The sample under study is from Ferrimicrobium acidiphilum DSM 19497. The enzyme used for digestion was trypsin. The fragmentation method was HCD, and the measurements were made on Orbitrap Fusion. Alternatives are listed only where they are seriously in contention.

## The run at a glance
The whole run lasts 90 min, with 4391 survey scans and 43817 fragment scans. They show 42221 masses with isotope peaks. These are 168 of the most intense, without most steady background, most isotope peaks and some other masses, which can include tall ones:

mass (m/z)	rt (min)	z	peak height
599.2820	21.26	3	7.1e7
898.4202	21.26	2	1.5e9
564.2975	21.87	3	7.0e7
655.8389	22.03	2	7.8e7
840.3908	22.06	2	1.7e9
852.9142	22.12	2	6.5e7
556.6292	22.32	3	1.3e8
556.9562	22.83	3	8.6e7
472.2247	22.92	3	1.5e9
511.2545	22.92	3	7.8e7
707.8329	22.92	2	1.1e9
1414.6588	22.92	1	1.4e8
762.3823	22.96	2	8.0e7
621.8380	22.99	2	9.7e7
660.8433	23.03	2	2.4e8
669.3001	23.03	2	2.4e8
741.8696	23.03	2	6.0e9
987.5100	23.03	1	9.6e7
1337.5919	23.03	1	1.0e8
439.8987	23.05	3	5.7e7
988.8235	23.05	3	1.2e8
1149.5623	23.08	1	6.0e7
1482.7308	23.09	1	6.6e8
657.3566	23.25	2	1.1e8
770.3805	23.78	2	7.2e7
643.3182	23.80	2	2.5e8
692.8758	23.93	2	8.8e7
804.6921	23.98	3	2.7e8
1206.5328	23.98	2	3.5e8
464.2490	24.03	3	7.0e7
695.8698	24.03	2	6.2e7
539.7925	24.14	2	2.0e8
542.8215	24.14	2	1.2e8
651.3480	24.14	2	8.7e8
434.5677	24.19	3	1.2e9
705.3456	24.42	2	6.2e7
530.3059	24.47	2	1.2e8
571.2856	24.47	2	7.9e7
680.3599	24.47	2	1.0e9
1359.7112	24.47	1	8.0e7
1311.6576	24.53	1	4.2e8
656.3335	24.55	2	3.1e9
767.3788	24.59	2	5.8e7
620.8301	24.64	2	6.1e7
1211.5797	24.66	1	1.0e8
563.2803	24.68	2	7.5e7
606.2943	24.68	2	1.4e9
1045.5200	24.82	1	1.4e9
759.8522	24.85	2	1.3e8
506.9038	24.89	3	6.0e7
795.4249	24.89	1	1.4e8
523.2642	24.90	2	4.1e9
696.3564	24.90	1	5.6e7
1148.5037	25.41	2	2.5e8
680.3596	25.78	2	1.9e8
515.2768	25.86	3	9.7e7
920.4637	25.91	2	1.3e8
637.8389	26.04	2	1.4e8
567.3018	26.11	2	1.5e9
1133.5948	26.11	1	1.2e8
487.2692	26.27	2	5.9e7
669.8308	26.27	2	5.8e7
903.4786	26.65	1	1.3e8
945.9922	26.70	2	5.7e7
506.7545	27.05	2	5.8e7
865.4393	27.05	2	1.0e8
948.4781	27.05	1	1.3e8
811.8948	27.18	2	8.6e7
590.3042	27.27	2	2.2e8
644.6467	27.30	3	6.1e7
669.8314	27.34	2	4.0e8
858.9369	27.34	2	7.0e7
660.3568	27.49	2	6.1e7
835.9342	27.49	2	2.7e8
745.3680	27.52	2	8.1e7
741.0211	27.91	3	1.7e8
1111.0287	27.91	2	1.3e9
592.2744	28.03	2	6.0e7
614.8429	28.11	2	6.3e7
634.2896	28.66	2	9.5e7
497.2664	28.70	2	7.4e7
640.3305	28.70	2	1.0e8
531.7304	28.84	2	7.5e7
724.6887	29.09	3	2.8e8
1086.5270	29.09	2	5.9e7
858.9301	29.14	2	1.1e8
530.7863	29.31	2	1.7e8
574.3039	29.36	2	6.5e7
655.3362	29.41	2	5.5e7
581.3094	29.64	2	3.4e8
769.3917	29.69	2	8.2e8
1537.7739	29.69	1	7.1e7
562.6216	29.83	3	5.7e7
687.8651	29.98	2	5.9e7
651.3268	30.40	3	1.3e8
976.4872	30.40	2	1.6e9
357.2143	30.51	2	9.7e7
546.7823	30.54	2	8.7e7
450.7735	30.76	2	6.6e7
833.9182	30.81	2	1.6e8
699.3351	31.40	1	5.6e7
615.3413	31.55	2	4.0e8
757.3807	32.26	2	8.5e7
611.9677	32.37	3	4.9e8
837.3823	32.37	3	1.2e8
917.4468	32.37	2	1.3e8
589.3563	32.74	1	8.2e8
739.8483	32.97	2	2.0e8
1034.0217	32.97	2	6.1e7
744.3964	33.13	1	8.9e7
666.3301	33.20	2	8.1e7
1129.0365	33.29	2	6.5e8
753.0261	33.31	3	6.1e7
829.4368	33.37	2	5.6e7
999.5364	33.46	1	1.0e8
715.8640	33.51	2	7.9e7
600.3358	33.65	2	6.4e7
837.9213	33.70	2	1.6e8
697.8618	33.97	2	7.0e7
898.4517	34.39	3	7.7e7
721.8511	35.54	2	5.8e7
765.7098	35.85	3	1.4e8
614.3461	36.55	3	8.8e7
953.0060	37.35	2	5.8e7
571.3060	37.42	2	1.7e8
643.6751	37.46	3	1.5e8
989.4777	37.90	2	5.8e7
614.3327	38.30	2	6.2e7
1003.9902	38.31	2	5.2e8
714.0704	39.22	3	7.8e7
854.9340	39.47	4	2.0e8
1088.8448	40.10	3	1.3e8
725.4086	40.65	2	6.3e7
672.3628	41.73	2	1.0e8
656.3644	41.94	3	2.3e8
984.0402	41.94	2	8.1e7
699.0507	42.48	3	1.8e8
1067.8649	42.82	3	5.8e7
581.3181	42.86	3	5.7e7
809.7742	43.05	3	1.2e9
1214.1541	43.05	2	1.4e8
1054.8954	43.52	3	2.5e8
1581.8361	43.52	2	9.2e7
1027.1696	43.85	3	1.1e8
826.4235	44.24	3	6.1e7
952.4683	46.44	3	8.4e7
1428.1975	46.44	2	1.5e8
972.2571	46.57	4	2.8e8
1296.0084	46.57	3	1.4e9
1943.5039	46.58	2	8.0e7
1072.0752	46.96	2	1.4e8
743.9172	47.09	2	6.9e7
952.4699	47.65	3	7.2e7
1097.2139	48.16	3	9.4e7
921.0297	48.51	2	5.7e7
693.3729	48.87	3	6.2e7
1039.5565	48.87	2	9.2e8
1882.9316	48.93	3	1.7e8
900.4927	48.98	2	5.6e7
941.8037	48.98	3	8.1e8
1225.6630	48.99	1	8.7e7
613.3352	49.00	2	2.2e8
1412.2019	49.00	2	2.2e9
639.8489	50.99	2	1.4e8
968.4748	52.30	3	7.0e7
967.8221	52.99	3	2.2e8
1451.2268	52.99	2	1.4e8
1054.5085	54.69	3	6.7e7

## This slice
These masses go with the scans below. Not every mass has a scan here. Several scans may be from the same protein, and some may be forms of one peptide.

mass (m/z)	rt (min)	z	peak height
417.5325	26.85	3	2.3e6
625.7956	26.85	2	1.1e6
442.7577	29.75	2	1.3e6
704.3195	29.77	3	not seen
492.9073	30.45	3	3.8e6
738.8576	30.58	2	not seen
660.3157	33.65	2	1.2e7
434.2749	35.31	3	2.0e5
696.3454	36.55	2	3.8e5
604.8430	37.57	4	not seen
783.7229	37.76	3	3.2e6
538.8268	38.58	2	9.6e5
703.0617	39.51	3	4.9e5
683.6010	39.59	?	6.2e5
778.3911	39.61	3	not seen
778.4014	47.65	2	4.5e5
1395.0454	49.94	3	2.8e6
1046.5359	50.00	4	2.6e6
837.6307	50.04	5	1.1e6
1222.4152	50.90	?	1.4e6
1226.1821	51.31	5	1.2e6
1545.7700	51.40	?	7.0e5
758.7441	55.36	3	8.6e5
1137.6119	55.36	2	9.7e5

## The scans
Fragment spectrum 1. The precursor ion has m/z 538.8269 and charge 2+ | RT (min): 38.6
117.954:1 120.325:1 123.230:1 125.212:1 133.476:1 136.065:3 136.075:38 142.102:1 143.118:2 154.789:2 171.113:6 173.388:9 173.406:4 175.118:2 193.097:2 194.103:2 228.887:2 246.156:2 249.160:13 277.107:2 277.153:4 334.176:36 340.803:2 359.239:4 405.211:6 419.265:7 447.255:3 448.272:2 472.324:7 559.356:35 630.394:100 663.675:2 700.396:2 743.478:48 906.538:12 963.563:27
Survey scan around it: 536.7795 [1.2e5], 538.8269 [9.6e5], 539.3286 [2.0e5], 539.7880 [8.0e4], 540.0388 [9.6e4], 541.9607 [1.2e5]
Interpreted peaks:
136.08 → imm(Y)
143.12 → a_2+
171.11 → b_2+
175.12 → y_1+
246.16 → y_2+
249.16 → internal YI-CO
277.15 → internal YI
334.18 → b_3+
359.24 → y_3+
405.21 → internal GYIA
419.27 → a_4+
447.26 → b_4+
472.32 → y_4+
559.36 → y_5+
630.39 → y_6+
700.40 → b_7-H2O+
743.48 → y_7+
906.54 → y_8+
963.56 → y_9+
Candidates:
1) LGYIASLLAR	very strong, 99%
From: Adenylyl-sulfate kinase (cysC, A0A0D8FQN5)

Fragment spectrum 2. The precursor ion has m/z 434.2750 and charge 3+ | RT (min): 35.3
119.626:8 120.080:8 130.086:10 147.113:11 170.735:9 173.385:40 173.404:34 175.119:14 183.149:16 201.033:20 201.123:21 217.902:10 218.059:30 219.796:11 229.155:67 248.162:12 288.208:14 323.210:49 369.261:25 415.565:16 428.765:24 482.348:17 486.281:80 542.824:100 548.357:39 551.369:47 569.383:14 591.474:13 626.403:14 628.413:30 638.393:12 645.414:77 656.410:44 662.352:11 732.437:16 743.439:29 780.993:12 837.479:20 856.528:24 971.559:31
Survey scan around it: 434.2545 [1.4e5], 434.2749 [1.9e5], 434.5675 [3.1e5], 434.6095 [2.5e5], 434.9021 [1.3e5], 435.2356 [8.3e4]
Interpreted peaks:
120.08 → imm(F)
175.12 → y_1+
288.21 → y_2+
323.21 → y_5++
369.26 → b_3+
482.35 → b_4+
548.36 → y_4+
551.37 → b_5-H2O+
569.38 → b_5+
628.41 → a_6+
638.39 → b_6-H2O+
645.41 → y_5+
656.41 → b_6+
732.44 → y_6+
Candidates:
1) RLVLSSPLFIR	very strong, 99%
From: Circularly permuted ATP-grasp type 2 domain-containing protein (FEAC_01590, A0A0D8FZ02)

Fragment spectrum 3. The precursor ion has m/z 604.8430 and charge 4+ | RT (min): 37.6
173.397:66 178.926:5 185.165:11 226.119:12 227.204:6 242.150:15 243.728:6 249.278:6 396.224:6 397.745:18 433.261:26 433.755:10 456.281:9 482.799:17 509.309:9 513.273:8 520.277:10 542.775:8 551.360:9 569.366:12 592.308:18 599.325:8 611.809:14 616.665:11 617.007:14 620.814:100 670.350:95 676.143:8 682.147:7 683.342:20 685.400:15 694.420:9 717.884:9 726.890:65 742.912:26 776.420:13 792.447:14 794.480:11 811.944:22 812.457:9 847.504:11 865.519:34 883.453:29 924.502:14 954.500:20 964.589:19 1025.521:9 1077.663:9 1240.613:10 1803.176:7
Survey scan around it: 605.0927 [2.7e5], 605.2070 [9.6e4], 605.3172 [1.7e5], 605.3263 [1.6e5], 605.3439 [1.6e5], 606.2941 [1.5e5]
Interpreted peaks:
226.12 → internal PQ
242.15 → b_2+
396.22 → internal PQAV
456.28 → b_4+
509.31 → internal PQAVL
513.27 → y_9++
520.28 → y_4+
551.36 → b_5-H2O+
569.37 → b_5+
592.31 → y_11++
611.81 → y_12-H2O++
616.67 → y_18+++
620.81 → y_12++
670.35 → y_13++
683.34 → y_5+
717.88 → y_14-H2O++
726.89 → y_14++
776.42 → y_15++
794.48 → b_7+
811.94 → y_16++
847.50 → b_8-H2O+
865.52 → b_8+
883.45 → y_7+
924.50 → y_18++
954.50 → y_8+
964.59 → b_9+
1025.52 → y_9+
1077.66 → b_10+
1240.61 → y_12+
Candidates:
1) LQTILPQAVLVGGTAASIYAHHR	very strong, 99%
From: Uncharacterized protein (FEAC_29840, A0A0D8FSS4)

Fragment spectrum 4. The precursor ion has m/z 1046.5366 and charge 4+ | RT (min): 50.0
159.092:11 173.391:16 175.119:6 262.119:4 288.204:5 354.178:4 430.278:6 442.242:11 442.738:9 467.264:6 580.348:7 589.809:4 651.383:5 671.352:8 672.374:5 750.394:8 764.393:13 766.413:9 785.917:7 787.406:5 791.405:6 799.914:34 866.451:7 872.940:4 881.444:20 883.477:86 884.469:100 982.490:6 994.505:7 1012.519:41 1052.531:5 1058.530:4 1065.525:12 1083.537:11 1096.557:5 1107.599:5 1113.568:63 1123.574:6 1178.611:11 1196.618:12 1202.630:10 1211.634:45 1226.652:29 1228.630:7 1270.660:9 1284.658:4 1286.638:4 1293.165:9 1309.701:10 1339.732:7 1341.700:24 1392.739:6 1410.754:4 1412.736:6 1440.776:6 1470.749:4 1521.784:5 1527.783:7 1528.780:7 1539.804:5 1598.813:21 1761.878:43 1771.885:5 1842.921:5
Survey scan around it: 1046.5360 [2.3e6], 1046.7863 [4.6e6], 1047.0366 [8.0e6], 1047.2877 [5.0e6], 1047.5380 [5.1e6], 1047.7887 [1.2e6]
Interpreted peaks:
159.09 → imm(W)
175.12 → y_1+
262.12 → b_2+
288.20 → y_2+
354.18 → internal PGAAG
430.28 → y_4+
442.24 → y_8++
467.26 → internal PGAAGI
671.35 → b_12++
672.37 → b_6+
764.39 → b_13++
791.41 → b_14-NH3++
799.91 → b_14++
866.45 → y_8-NH3+
881.44 → b_15++
883.48 → y_8+
994.51 → b_9+
1012.52 → y_9+
1107.60 → b_10+
1113.57 → y_10+
1202.63 → y_24-H2O++
1211.63 → y_24++
1226.65 → y_11+
1270.66 → b_11+
1284.66 → y_25-NH3++
1293.17 → y_25++
1339.73 → y_12+
1341.70 → b_12+
1440.78 → y_13+
1527.78 → b_13+
1528.78 → b_13+ 13C
1598.81 → b_14+
1761.88 → b_15+
1771.89 → y_16+
1842.92 → y_17+
Candidates:
1) FNLTPVAHNLYAWAYPGAAGILADSETLLTQ[Deamidated]PNNQAAIR	very weak, 35%
2) FNLTPVAHNLYAWAYPGAAGILADSETLLTQPN[Deamidated]NQAAIR	very weak, 25%
3) FNLTPVAHNLYAWAYPGAAGILADSETLLTQPNNQ[Deamidated]AAIR	very weak, 25%
4) FNLTPVAHNLYAWAYPGAAGILADSETLLTQPNN[Deamidated]QAAIR	very weak, 15%
Too few site-determining ions to place the modification firmly.
From: Uncharacterized protein (FEAC_24890, A0A0D8FRP0)

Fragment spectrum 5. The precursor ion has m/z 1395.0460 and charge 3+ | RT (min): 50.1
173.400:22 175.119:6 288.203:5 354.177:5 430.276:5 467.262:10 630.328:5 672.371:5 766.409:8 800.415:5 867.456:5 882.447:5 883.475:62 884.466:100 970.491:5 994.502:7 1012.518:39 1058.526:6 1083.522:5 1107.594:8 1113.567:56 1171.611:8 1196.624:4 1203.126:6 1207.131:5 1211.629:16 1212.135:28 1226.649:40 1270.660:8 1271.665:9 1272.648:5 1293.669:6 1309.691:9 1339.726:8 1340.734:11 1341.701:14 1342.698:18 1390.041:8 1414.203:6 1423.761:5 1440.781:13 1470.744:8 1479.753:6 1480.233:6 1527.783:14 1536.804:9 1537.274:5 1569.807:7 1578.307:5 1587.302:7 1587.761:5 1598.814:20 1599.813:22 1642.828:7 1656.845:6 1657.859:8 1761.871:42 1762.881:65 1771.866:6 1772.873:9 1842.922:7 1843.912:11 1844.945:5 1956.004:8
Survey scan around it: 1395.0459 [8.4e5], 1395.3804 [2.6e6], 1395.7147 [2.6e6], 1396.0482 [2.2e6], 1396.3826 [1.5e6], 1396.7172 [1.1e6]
Interpreted peaks:
175.12 → y_1+
288.20 → y_2+
354.18 → internal PGAAG
430.28 → y_4+
467.26 → internal PGAAGI
672.37 → b_6+
883.48 → y_8+
994.50 → b_9+
1012.52 → y_9+
1107.59 → b_10+
1113.57 → y_10+
1203.13 → y_24-NH3++
1211.63 → y_24++
1212.14 → y_24++ 13C
1226.65 → y_11+
1270.66 → b_11+
1271.67 → b_11+ 13C
1339.73 → y_12+
1340.73 → y_12+ 13C
1341.70 → b_12+
1342.70 → b_12+ 13C
1414.20 → b_27-NH3++
1423.76 → y_13-NH3+
1440.78 → y_13+
1470.74 → b_28-NH3++
1527.78 → b_13+
1569.81 → y_14+
1598.81 → b_14+
1599.81 → b_14+ 13C
1656.85 → y_15+
1657.86 → y_15+ 13C
1761.87 → b_15+
1762.88 → b_15+ 13C
1771.87 → y_16+
1772.87 → y_16+ 13C
1842.92 → y_17+
1843.91 → y_17+ 13C
1956.00 → y_18+
Candidates:
1) FNLTPVAHNLYAWAYPGAAGILADSETLLTQ[Deamidated]PNNQAAIR	weak, 45%
2) FNLTPVAHNLYAWAYPGAAGILADSETLLTQPNNQ[Deamidated]AAIR	very weak, 20%
3) FNLTPVAHNLYAWAYPGAAGILADSETLLTQPN[Deamidated]NQAAIR	very weak, 15%
4) FNLTPVAHNLYAWAYPGAAGILADSETLLTQPNN[Deamidated]QAAIR	very weak, 15%
Too few site-determining ions to place the modification firmly.
From: Uncharacterized protein (FEAC_24890, A0A0D8FRP0)

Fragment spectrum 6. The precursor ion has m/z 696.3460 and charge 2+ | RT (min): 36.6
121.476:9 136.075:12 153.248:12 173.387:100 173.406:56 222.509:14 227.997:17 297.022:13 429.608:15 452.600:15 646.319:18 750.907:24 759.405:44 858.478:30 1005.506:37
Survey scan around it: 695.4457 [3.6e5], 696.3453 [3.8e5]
Interpreted peaks:
646.32 → y_5+
759.41 → y_6+
858.48 → y_7+
1005.51 → y_8+
Candidates:
1) DGTLM[Oxidation]VLEDNLR	strong, 90%
From: Circularly permuted ATP-grasp type 2 domain-containing protein (FEAC_01590, A0A0D8FZ02)

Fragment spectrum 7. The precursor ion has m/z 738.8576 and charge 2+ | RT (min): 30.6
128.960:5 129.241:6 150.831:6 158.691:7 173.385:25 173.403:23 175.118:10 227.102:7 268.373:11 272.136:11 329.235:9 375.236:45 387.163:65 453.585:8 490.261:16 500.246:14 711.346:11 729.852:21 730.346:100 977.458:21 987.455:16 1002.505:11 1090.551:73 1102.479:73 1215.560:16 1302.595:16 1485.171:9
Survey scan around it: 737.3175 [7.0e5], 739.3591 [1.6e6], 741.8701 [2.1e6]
Interpreted peaks:
175.12 → y_1+
272.14 → b_2+
375.24 → y_3+
387.16 → b_3+
490.26 → y_4+
500.25 → b_4+
711.35 → b_6+
729.85 → precursor-H2O++
730.35 → precursor-NH3++
977.46 → y_8+
987.46 → b_8+
1090.55 → y_9+
1102.48 → b_9+
1215.56 → b_10+
1302.60 → b_11+
Candidates:
1) RDDLPNFQ[Deamidated]DISR	very strong, 98%
From: Aspartyl/asparaginyl beta-hydroxylase (FEAC_21390, A0A0D8FS92)

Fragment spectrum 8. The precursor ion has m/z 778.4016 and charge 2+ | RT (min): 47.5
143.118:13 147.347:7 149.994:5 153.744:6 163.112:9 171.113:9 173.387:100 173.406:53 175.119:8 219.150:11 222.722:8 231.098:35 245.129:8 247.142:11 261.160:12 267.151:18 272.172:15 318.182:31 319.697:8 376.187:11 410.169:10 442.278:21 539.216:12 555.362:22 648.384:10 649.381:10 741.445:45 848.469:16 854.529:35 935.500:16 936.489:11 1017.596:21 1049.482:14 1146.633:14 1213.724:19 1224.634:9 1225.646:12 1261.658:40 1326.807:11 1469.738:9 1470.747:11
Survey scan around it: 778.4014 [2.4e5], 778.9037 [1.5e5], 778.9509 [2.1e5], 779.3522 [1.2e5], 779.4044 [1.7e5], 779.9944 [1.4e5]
Interpreted peaks:
175.12 → y_1+
267.15 → a_2+
272.17 → y_2+
410.17 → b_3+
442.28 → y_4+
539.22 → b_4+
555.36 → y_5+
741.45 → y_6+
854.53 → y_7+
1017.60 → y_8+
1146.63 → y_9+
1261.66 → y_10+
Candidates:
1) FFDEYLWLAVPR	very strong, 99%
From: Prolipoprotein diacylglyceryl transferase (lgt, A0A0D8FWM8)

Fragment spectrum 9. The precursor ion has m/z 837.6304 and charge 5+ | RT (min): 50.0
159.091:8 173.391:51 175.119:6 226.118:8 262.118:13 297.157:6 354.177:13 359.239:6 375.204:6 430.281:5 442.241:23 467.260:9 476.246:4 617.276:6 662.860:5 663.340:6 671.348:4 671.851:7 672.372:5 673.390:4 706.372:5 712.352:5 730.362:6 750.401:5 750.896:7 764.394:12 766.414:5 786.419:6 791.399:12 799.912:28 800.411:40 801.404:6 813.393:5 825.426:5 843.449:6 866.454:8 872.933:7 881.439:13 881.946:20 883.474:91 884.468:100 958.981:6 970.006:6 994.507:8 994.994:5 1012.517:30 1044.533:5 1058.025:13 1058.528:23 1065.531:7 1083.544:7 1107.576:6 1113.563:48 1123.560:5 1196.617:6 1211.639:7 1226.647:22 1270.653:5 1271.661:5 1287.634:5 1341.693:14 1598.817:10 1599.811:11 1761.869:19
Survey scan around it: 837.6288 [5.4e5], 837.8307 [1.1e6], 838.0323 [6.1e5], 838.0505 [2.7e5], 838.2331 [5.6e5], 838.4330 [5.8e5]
Interpreted peaks:
159.09 → imm(W)
175.12 → y_1+
226.12 → internal PGA
262.12 → b_2+
297.16 → internal PGAA
354.18 → internal PGAAG
359.24 → y_3+
375.20 → b_3+
430.28 → y_4+
442.24 → y_8++
467.26 → internal PGAAGI
476.25 → b_4+
671.35 → b_12++
671.85 → b_12++ 13C
672.37 → b_6+
764.39 → b_13++
786.42 → y_7+
791.40 → b_14-NH3++
799.91 → b_14++
800.41 → b_14++ 13C
866.45 → y_8-NH3+
872.93 → b_15-NH3++
881.44 → b_15++
881.95 → b_15++ 13C
883.47 → y_8+
994.51 → b_9+
1012.52 → y_9+
1058.03 → b_20++
1058.53 → b_20++ 13C
1113.56 → y_10+
1211.64 → y_24++
1226.65 → y_11+
1270.65 → b_11+
1271.66 → b_11+ 13C
1341.69 → b_12+
1598.82 → b_14+
1599.81 → b_14+ 13C
1761.87 → b_15+
Candidates:
1) FNLTPVAHNLYAWAYPGAAGILADSETLLTQ[Deamidated]PNNQAAIR picked at isotope +1	strong, 90%
From: Uncharacterized protein (FEAC_24890, A0A0D8FRP0)

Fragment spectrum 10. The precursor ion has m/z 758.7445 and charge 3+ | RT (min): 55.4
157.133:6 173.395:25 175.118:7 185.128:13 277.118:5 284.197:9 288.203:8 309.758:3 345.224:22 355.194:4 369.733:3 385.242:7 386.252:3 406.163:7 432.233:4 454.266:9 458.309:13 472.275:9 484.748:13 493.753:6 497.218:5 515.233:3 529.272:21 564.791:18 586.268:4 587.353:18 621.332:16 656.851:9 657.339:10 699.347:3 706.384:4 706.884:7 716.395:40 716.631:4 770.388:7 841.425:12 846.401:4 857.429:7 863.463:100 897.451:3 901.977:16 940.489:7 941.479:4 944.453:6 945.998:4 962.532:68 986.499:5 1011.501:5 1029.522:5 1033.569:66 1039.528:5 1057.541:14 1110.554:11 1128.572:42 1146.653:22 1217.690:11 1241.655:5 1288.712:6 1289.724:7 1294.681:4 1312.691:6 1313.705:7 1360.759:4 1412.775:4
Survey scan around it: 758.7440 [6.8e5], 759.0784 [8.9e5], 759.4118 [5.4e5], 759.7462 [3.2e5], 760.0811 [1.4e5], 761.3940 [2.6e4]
Interpreted peaks:
157.13 → a_2+
175.12 → y_1+
185.13 → b_2+
277.12 → internal FE
284.20 → b_3+
288.20 → y_2+
345.22 → y_3+
385.24 → b_4+
406.16 → internal FEE
432.23 → y_7++
454.27 → b_5-H2O+
458.31 → y_4+
472.28 → b_5+
515.23 → internal PGGMTA
587.35 → y_5+
716.40 → y_6+
863.46 → y_7+
897.45 → b_10-H2O+
901.98 → y_18++
962.53 → y_8+
986.50 → b_11+
1033.57 → y_9+
1039.53 → b_12-H2O+
1057.54 → b_12+
1110.55 → b_13-H2O+
1128.57 → b_13+
1146.65 → y_10+
1217.69 → y_11+
1241.66 → b_14+
1294.68 → b_15-H2O+
1312.69 → b_15+
1313.71 → b_15+ 13C
Candidates:
1) LAVTSPGGMTAAAIAVFEELGLR	very strong, 99%
From: Pyrroline-5-carboxylate reductase (proC, A0A0D8FWI9)

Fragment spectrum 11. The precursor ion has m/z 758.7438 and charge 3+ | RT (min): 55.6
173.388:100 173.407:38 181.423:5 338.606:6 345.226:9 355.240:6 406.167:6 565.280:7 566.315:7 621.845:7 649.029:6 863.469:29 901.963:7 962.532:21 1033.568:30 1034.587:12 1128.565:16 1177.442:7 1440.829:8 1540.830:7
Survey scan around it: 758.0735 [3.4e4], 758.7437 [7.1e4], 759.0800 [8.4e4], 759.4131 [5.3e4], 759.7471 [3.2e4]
The same precursor as scan 10 and at about the same time. Recurring here: scan 10's b_13+, y_3+, y_7+, y_8+, y_9+ and y_18++.
Interpreted peaks:
345.23 → y_3+
863.47 → y_7+
901.96 → y_18++
962.53 → y_8+
1033.57 → y_9+
1128.57 → b_13+
1540.83 → b_17-H2O+
Candidates:
1) LAVTSPGGMTAAAIAVFEELGLR	strong, 90%
From: Pyrroline-5-carboxylate reductase (proC, A0A0D8FWI9)

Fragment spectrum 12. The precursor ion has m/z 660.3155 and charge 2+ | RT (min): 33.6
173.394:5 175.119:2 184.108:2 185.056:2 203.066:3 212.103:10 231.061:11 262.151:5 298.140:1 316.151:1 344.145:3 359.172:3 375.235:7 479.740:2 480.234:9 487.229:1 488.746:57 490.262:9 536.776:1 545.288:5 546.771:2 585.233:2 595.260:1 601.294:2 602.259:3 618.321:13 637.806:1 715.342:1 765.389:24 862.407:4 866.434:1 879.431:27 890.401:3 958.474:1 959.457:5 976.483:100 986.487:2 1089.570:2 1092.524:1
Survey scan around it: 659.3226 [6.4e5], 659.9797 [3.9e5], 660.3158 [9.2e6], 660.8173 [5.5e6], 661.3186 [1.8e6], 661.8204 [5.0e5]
Relative to scan 7, this peptide measures about 157.08 Da lighter. Shared peaks include scan 7's y_1+, y_3+ and y_4+.
Interpreted peaks:
175.12 → y_1+
184.11 → internal PN-CO
203.07 → a_2+
212.10 → internal PN
231.06 → b_2+
262.15 → y_2+
316.15 → a_3+
344.15 → b_3+
359.17 → internal PNF
375.24 → y_3+
479.74 → y_8-H2O++
480.23 → y_8-NH3++
487.23 → internal PNFQ
488.75 → y_8++
490.26 → y_4+
536.78 → y_9-NH3++
545.29 → y_9++
601.29 → y_5-NH3+
602.26 → internal PNFQD
618.32 → y_5+
715.34 → internal PNFQDI
765.39 → y_6+
862.41 → y_7-NH3+
879.43 → y_7+
958.47 → y_8-H2O+
959.46 → y_8-NH3+
976.48 → y_8+
1089.57 → y_9+
Candidates:
1) DDLPNFQDISR	very strong, 99%
From: Aspartyl/asparaginyl beta-hydroxylase (FEAC_21390, A0A0D8FS92)

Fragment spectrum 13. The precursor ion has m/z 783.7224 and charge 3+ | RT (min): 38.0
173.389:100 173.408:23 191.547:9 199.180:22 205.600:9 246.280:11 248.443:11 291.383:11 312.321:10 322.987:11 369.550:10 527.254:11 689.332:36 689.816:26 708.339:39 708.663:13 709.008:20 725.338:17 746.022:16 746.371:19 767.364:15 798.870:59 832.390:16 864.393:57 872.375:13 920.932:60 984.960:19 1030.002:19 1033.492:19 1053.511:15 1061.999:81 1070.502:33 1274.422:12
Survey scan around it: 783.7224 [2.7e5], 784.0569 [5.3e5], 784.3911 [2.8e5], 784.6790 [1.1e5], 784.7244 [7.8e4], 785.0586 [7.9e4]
Interpreted peaks:
199.18 → a_2+
689.33 → y_19+++
689.82 → y_13++
708.34 → y_20+++
725.34 → y_14++
798.87 → y_15++
832.39 → y_16-CH4SO++
864.39 → y_16++
920.93 → y_17++
984.96 → y_18++
1030.00 → y_20-CH4SO++
1033.49 → y_19++
1062.00 → y_20++
1070.50 → y_9+
Candidates:
1) LLGPQLMFAGGGHPTTAWYGM[Oxidation]K	strong, 90%
From: Prolipoprotein diacylglyceryl transferase (lgt, A0A0D8FWM8)

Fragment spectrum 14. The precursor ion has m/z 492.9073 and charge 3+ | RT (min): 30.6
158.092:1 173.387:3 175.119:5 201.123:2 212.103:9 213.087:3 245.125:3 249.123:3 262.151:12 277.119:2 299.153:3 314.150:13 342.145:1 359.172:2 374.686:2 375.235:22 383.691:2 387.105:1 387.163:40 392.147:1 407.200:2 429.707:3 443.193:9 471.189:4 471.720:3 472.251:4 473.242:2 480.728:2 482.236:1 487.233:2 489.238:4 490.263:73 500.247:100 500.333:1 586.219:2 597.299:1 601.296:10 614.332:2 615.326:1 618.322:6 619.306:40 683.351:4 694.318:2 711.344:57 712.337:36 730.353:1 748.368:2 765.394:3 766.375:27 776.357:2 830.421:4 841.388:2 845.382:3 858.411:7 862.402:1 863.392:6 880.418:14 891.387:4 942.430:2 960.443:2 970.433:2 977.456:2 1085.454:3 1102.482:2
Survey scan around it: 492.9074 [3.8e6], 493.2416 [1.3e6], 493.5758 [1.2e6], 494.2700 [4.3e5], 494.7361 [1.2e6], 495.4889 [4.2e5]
Same neutral mass as scan 7, in a different charge state and at about the same time. Shared peaks include that scan's b_3+, b_4+, b_6+, b_9+, y_1+, y_3+ and y_4+.
Interpreted peaks:
158.09 → y_1-NH3+
175.12 → y_1+
201.12 → internal IS
212.10 → internal PN
245.13 → y_2-NH3+
249.12 → internal FQ[Deamidated]-CO
262.15 → y_2+
277.12 → internal FQ[Deamidated]
299.15 → b_5++
359.17 → a_3+
374.69 → y_6-H2O++
375.24 → y_3+
383.69 → y_6++
387.16 → b_3+
392.15 → internal FQ[Deamidated]D
429.71 → b_7++
472.25 → y_4-H2O+
480.73 → y_8-NH3++
482.24 → b_4-H2O+
487.23 → precursor-NH3+++
489.24 → y_8++
490.26 → y_4+
500.25 → b_4+
597.30 → b_5+
601.30 → y_5-H2O+
619.31 → y_5+
683.35 → a_6+
694.32 → b_6-NH3+
711.34 → b_6+
748.37 → y_6-H2O+
766.38 → y_6+
830.42 → a_7+
841.39 → b_7-NH3+
858.41 → b_7+
862.40 → y_7-H2O+
863.39 → y_7-NH3+
880.42 → y_7+
960.44 → y_8-NH3+
970.43 → b_8-NH3+
1085.45 → b_9-NH3+
1102.48 → b_9+
Candidates:
1) RDDLPNFQ[Deamidated]DISR	very strong, 99%
From: Aspartyl/asparaginyl beta-hydroxylase (FEAC_21390, A0A0D8FS92)

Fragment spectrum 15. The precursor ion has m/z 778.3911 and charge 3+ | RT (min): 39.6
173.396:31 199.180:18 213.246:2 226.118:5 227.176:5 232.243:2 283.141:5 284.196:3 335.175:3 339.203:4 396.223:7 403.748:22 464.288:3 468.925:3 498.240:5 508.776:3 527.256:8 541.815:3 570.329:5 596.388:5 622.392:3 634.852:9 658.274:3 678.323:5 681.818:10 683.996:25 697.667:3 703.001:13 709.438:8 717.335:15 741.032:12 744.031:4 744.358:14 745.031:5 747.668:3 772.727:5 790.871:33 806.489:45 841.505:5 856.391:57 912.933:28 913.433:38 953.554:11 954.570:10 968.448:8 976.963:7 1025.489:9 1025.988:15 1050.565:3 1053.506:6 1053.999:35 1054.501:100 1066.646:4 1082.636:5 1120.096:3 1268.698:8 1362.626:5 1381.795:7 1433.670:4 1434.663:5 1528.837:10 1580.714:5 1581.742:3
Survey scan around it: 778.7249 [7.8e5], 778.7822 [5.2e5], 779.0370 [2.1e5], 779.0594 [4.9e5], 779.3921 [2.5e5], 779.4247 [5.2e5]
Relative to scan 13, the neutral mass is about 15.99 Da lighter. Shifted by that mass, divided by the ion's charge: that scan's y_9+ to 1054.50, y_13++ to 681.82, y_14++ to 717.34, y_15++ to 790.87, y_17++ to 912.93.
Interpreted peaks:
199.18 → a_2+
226.12 → internal PQ
227.18 → b_2+
283.14 → internal GPQ
284.20 → b_3+
335.18 → y_3+
339.20 → internal PQL
396.22 → internal LGPQ
498.24 → y_4+
622.39 → b_6+
681.82 → y_13++
684.00 → y_19+++
703.00 → y_20+++
717.34 → y_14++
790.87 → y_15++
912.93 → y_17++
913.43 → y_17++ 13C
968.45 → y_18-NH3++
976.96 → y_18++
1025.49 → y_19++
1025.99 → y_19++ 13C
1054.00 → y_20++
1054.50 → y_9+
1362.63 → y_13+
1433.67 → y_14+
1434.66 → y_14+ 13C
Candidates:
1) LLGPQLMFAGGGHPTTAWYGMK	very strong, 99%
From: Prolipoprotein diacylglyceryl transferase (lgt, A0A0D8FWM8)
Probable second peptide in the scan: RGAVLVTSGLQGELFPPGLPVAR [z=3] - b_6+ 596.39, y_7+ 709.44, y_8+ 806.49, y_9+ 953.55, b_10+ 954.57, y_10+ 1066.65, b_11+ 1082.64, b_13+ 1268.70

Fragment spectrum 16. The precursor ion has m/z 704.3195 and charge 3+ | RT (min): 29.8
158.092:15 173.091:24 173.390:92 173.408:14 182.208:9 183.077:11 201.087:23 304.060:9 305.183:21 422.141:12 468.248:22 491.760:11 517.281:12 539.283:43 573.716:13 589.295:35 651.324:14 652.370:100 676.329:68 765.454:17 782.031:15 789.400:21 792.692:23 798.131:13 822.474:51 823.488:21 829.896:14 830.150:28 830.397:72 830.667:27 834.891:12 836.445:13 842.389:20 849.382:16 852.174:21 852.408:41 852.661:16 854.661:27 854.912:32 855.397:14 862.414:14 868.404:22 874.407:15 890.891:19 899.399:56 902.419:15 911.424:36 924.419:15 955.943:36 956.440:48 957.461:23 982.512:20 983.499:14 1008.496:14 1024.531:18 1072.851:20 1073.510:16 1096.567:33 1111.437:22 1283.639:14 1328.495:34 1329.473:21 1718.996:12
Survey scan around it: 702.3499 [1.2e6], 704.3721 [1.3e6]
Interpreted peaks:
173.09 → a_2+
183.08 → b_2-H2O+
201.09 → b_2+
305.18 → y_3+
468.25 → y_4+
491.76 → y_9++
539.28 → y_5+
652.37 → y_6+
765.45 → y_7+
822.47 → y_8+
890.89 → y_16-NH3++
899.40 → y_16++
955.94 → y_17++
956.44 → y_17++ 13C
982.51 → y_9+
1111.44 → b_10-H2O+
1283.64 → y_12+
1328.50 → b_12-H2O+
Candidates:
1) EALDDM[Oxidation]HATEC[Carbamidomethyl]GILAYSAK	very strong, 99%
From: Delta-aminolevulinic acid dehydratase (hemB, A0A0D8FWJ4)

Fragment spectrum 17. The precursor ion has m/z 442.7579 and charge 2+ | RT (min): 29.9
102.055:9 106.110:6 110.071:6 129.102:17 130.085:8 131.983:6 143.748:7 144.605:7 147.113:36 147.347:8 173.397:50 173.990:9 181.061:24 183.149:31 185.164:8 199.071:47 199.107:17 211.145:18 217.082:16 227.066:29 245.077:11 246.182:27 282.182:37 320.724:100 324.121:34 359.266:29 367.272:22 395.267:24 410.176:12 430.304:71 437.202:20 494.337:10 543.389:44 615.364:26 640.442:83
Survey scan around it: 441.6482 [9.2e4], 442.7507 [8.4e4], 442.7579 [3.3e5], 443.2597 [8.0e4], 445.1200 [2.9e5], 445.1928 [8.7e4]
Interpreted peaks:
102.06 → a_1+
129.10 → y_1-H2O+
130.09 → y_1-NH3+
147.11 → y_1+
183.15 → internal PL-CO
211.15 → internal PL
217.08 → a_2+
227.07 → b_2-H2O+
245.08 → b_2+
246.18 → y_2+
282.18 → internal PLA
320.72 → y_6++
324.12 → b_3-H2O+
359.27 → y_3+
395.27 → internal PLAI
430.30 → y_4+
437.20 → b_4-H2O+
494.34 → internal PLAIV
543.39 → y_5+
640.44 → y_6+
Candidates:
1) EDPLAIVK	very strong, 99%
From: Alcohol dehydrogenase (adh, A0A0D8FW70)

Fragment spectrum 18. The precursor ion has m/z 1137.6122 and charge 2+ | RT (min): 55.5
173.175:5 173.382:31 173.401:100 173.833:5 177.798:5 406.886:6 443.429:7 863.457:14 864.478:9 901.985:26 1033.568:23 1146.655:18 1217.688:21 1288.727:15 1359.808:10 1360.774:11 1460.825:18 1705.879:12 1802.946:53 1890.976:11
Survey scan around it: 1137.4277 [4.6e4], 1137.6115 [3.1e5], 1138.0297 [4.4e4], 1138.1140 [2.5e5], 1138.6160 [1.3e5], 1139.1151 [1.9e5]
The same neutral mass as scan 10, in a different charge state and at about the same time. Recurring here: scan 10's y_7+, y_9+, y_10+, y_11+ and y_18++.
Interpreted peaks:
863.46 → y_7+
901.99 → y_18++
1033.57 → y_9+
1146.66 → y_10+
1217.69 → y_11+
1288.73 → y_12+
1460.83 → y_14+
1705.88 → y_17+
1802.95 → y_18+
Candidates:
1) LAVTSPGGMTAAAIAVFEELGLR	strong, 90%
From: Pyrroline-5-carboxylate reductase (proC, A0A0D8FWI9)

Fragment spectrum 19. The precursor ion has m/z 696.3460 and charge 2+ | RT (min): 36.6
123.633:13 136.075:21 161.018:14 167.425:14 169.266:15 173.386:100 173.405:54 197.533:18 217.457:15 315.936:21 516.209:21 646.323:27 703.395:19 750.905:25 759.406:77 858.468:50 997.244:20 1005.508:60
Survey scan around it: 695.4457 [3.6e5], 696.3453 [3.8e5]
The same precursor as scan 6 and at about the same time. Recurring here: scan 6's y_5+, y_6+, y_7+ and y_8+.
Interpreted peaks:
516.21 → b_5-H2O+
646.32 → y_5+
759.41 → y_6+
858.47 → y_7+
1005.51 → y_8+
Candidates:
1) DGTLM[Oxidation]VLEDNLR	strong, 90%
From: Circularly permuted ATP-grasp type 2 domain-containing protein (FEAC_01590, A0A0D8FZ02)

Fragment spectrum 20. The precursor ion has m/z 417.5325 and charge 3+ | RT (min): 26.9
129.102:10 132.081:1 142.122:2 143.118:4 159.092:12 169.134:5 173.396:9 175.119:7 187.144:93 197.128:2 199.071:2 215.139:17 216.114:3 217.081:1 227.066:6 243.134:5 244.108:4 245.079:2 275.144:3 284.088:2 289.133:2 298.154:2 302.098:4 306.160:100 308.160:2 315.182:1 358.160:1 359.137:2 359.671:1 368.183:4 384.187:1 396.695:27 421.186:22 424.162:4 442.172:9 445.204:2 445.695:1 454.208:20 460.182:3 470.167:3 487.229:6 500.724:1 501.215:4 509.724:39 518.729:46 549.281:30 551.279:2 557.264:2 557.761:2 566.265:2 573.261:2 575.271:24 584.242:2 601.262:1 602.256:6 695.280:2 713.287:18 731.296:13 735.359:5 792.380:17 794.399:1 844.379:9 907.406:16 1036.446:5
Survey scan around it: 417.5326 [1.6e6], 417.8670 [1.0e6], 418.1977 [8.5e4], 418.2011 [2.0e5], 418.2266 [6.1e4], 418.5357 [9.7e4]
Interpreted peaks:
159.09 → imm(W)
175.12 → y_1+
187.14 → a_2+
197.13 → b_2-H2O+
215.14 → b_2+
216.11 → internal GW-CO
217.08 → internal ED-CO
227.07 → internal ED-H2O
243.13 → internal LE
244.11 → internal GW
245.08 → internal ED
275.14 → y_4++
284.09 → internal EDG-H2O
289.13 → y_2-NH3+
302.10 → internal EDG
306.16 → y_2+
315.18 → internal WK
358.16 → internal LED
359.14 → internal DGW
359.67 → y_5-NH3++
368.18 → y_5++
396.70 → y_6++
421.19 → y_3+
445.20 → y_7-H2O++
445.70 → y_7-NH3++
454.21 → y_7++
487.23 → internal DGWK
509.72 → y_8-H2O++
518.73 → y_8++
549.28 → y_4+
566.27 → y_9-H2O++
575.27 → y_9++
735.36 → y_5+
792.38 → y_6+
907.41 → y_7+
1036.45 → y_8+
Candidates:
1) TLEDGWKDMR	very strong, 99%
From: Aspartyl/asparaginyl beta-hydroxylase (FEAC_21390, A0A0D8FS92)

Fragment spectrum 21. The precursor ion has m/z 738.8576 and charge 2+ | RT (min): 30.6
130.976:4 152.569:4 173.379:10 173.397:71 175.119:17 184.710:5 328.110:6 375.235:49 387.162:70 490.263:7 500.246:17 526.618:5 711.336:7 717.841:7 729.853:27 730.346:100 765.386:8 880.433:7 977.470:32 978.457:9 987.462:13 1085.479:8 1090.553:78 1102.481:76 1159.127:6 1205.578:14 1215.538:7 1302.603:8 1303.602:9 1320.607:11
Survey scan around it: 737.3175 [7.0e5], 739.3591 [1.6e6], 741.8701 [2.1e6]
The same precursor as scan 7 and at about the same time. Shared peaks include scan 7's b_8+, b_9+, b_11+, y_1+, y_3+, y_4+, y_8+ and y_9+.
Interpreted peaks:
175.12 → y_1+
375.24 → y_3+
387.16 → b_3+
490.26 → y_4+
500.25 → b_4+
711.34 → b_6+
729.85 → precursor-H2O++
730.35 → precursor-NH3++
977.47 → y_8+
987.46 → b_8+
1090.55 → y_9+
1102.48 → b_9+
1205.58 → y_10+
1302.60 → b_11+
1303.60 → b_11+ 13C
1320.61 → y_11+
Candidates:
1) RDDLPNFQ[Deamidated]DISR	strong, 85%
2) RDDLPN[Deamidated]FQDISR	very weak, 15%
Too few site-determining ions to place the modification firmly.
From: Aspartyl/asparaginyl beta-hydroxylase (FEAC_21390, A0A0D8FS92)

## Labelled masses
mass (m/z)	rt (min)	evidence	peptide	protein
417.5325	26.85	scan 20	TLEDGWKDMR	Aspartyl/asparaginyl beta-hydroxylase (A0A0D8FS92)
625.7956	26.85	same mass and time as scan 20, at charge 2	TLEDGWKDMR	Aspartyl/asparaginyl beta-hydroxylase (A0A0D8FS92)
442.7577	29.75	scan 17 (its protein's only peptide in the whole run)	EDPLAIVK	adh (rests on one peptide)
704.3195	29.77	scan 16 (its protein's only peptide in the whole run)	EALDDM[Oxidation]HATEC[Carbamidomethyl]GILAYSAK	hemB (rests on one peptide)
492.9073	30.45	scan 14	RDDLPNFQ[Deamidated]DISR	Aspartyl/asparaginyl beta-hydroxylase (A0A0D8FS92)
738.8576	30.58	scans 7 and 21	RDDLPNFQ[Deamidated]DISR	Aspartyl/asparaginyl beta-hydroxylase (A0A0D8FS92)
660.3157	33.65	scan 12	DDLPNFQDISR	Aspartyl/asparaginyl beta-hydroxylase (A0A0D8FS92)
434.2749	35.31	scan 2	RLVLSSPLFIR	Circularly permuted ATP-grasp type 2 domain-containing protein (A0A0D8FZ02)
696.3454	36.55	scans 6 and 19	DGTLM[Oxidation]VLEDNLR	Circularly permuted ATP-grasp type 2 domain-containing protein (A0A0D8FZ02)
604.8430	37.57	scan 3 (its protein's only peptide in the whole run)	LQTILPQAVLVGGTAASIYAHHR	Uncharacterized protein (A0A0D8FSS4) (rests on one peptide)
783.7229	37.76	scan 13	LLGPQLMFAGGGHPTTAWYGM[Oxidation]K	lgt
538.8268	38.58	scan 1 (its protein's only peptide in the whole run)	LGYIASLLAR	cysC (rests on one peptide)
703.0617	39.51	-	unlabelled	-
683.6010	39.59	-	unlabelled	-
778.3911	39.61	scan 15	LLGPQLMFAGGGHPTTAWYGMK	lgt
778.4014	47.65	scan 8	FFDEYLWLAVPR	lgt
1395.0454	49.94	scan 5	FNLTPVAHNLYAWAYPGAAGILADSETLLTQ[Deamidated]PNNQAAIR (site uncertain)	Uncharacterized protein (A0A0D8FRP0)
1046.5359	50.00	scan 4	FNLTPVAHNLYAWAYPGAAGILADSETLLTQ[Deamidated]PNNQAAIR (site uncertain)	Uncharacterized protein (A0A0D8FRP0)
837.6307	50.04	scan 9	FNLTPVAHNLYAWAYPGAAGILADSETLLTQ[Deamidated]PNNQAAIR picked at isotope +1	Uncharacterized protein (A0A0D8FRP0)
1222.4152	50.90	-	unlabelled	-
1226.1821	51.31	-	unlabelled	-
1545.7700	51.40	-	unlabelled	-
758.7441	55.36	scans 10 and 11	LAVTSPGGMTAAAIAVFEELGLR	proC
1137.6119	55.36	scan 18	LAVTSPGGMTAAAIAVFEELGLR	proC

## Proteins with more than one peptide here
- Scans 2, 6 and 19: 2 peptides of Circularly permuted ATP-grasp type 2 domain-containing protein (FEAC_01590, A0A0D8FZ02). These scans cover residues 121-131 and 156-167 of its 515 residues.
- Scans 7, 12, 14, 20 and 21: 3 peptides of Aspartyl/asparaginyl beta-hydroxylase (FEAC_21390, A0A0D8FS92). These scans cover residues 71-80 and 90-101 of its 271 residues.
- Scans 8, 13 and 15: 2 peptides of Prolipoprotein diacylglyceryl transferase (lgt, A0A0D8FWM8). These scans cover residues 135-156 and 212-223 of its 270 residues.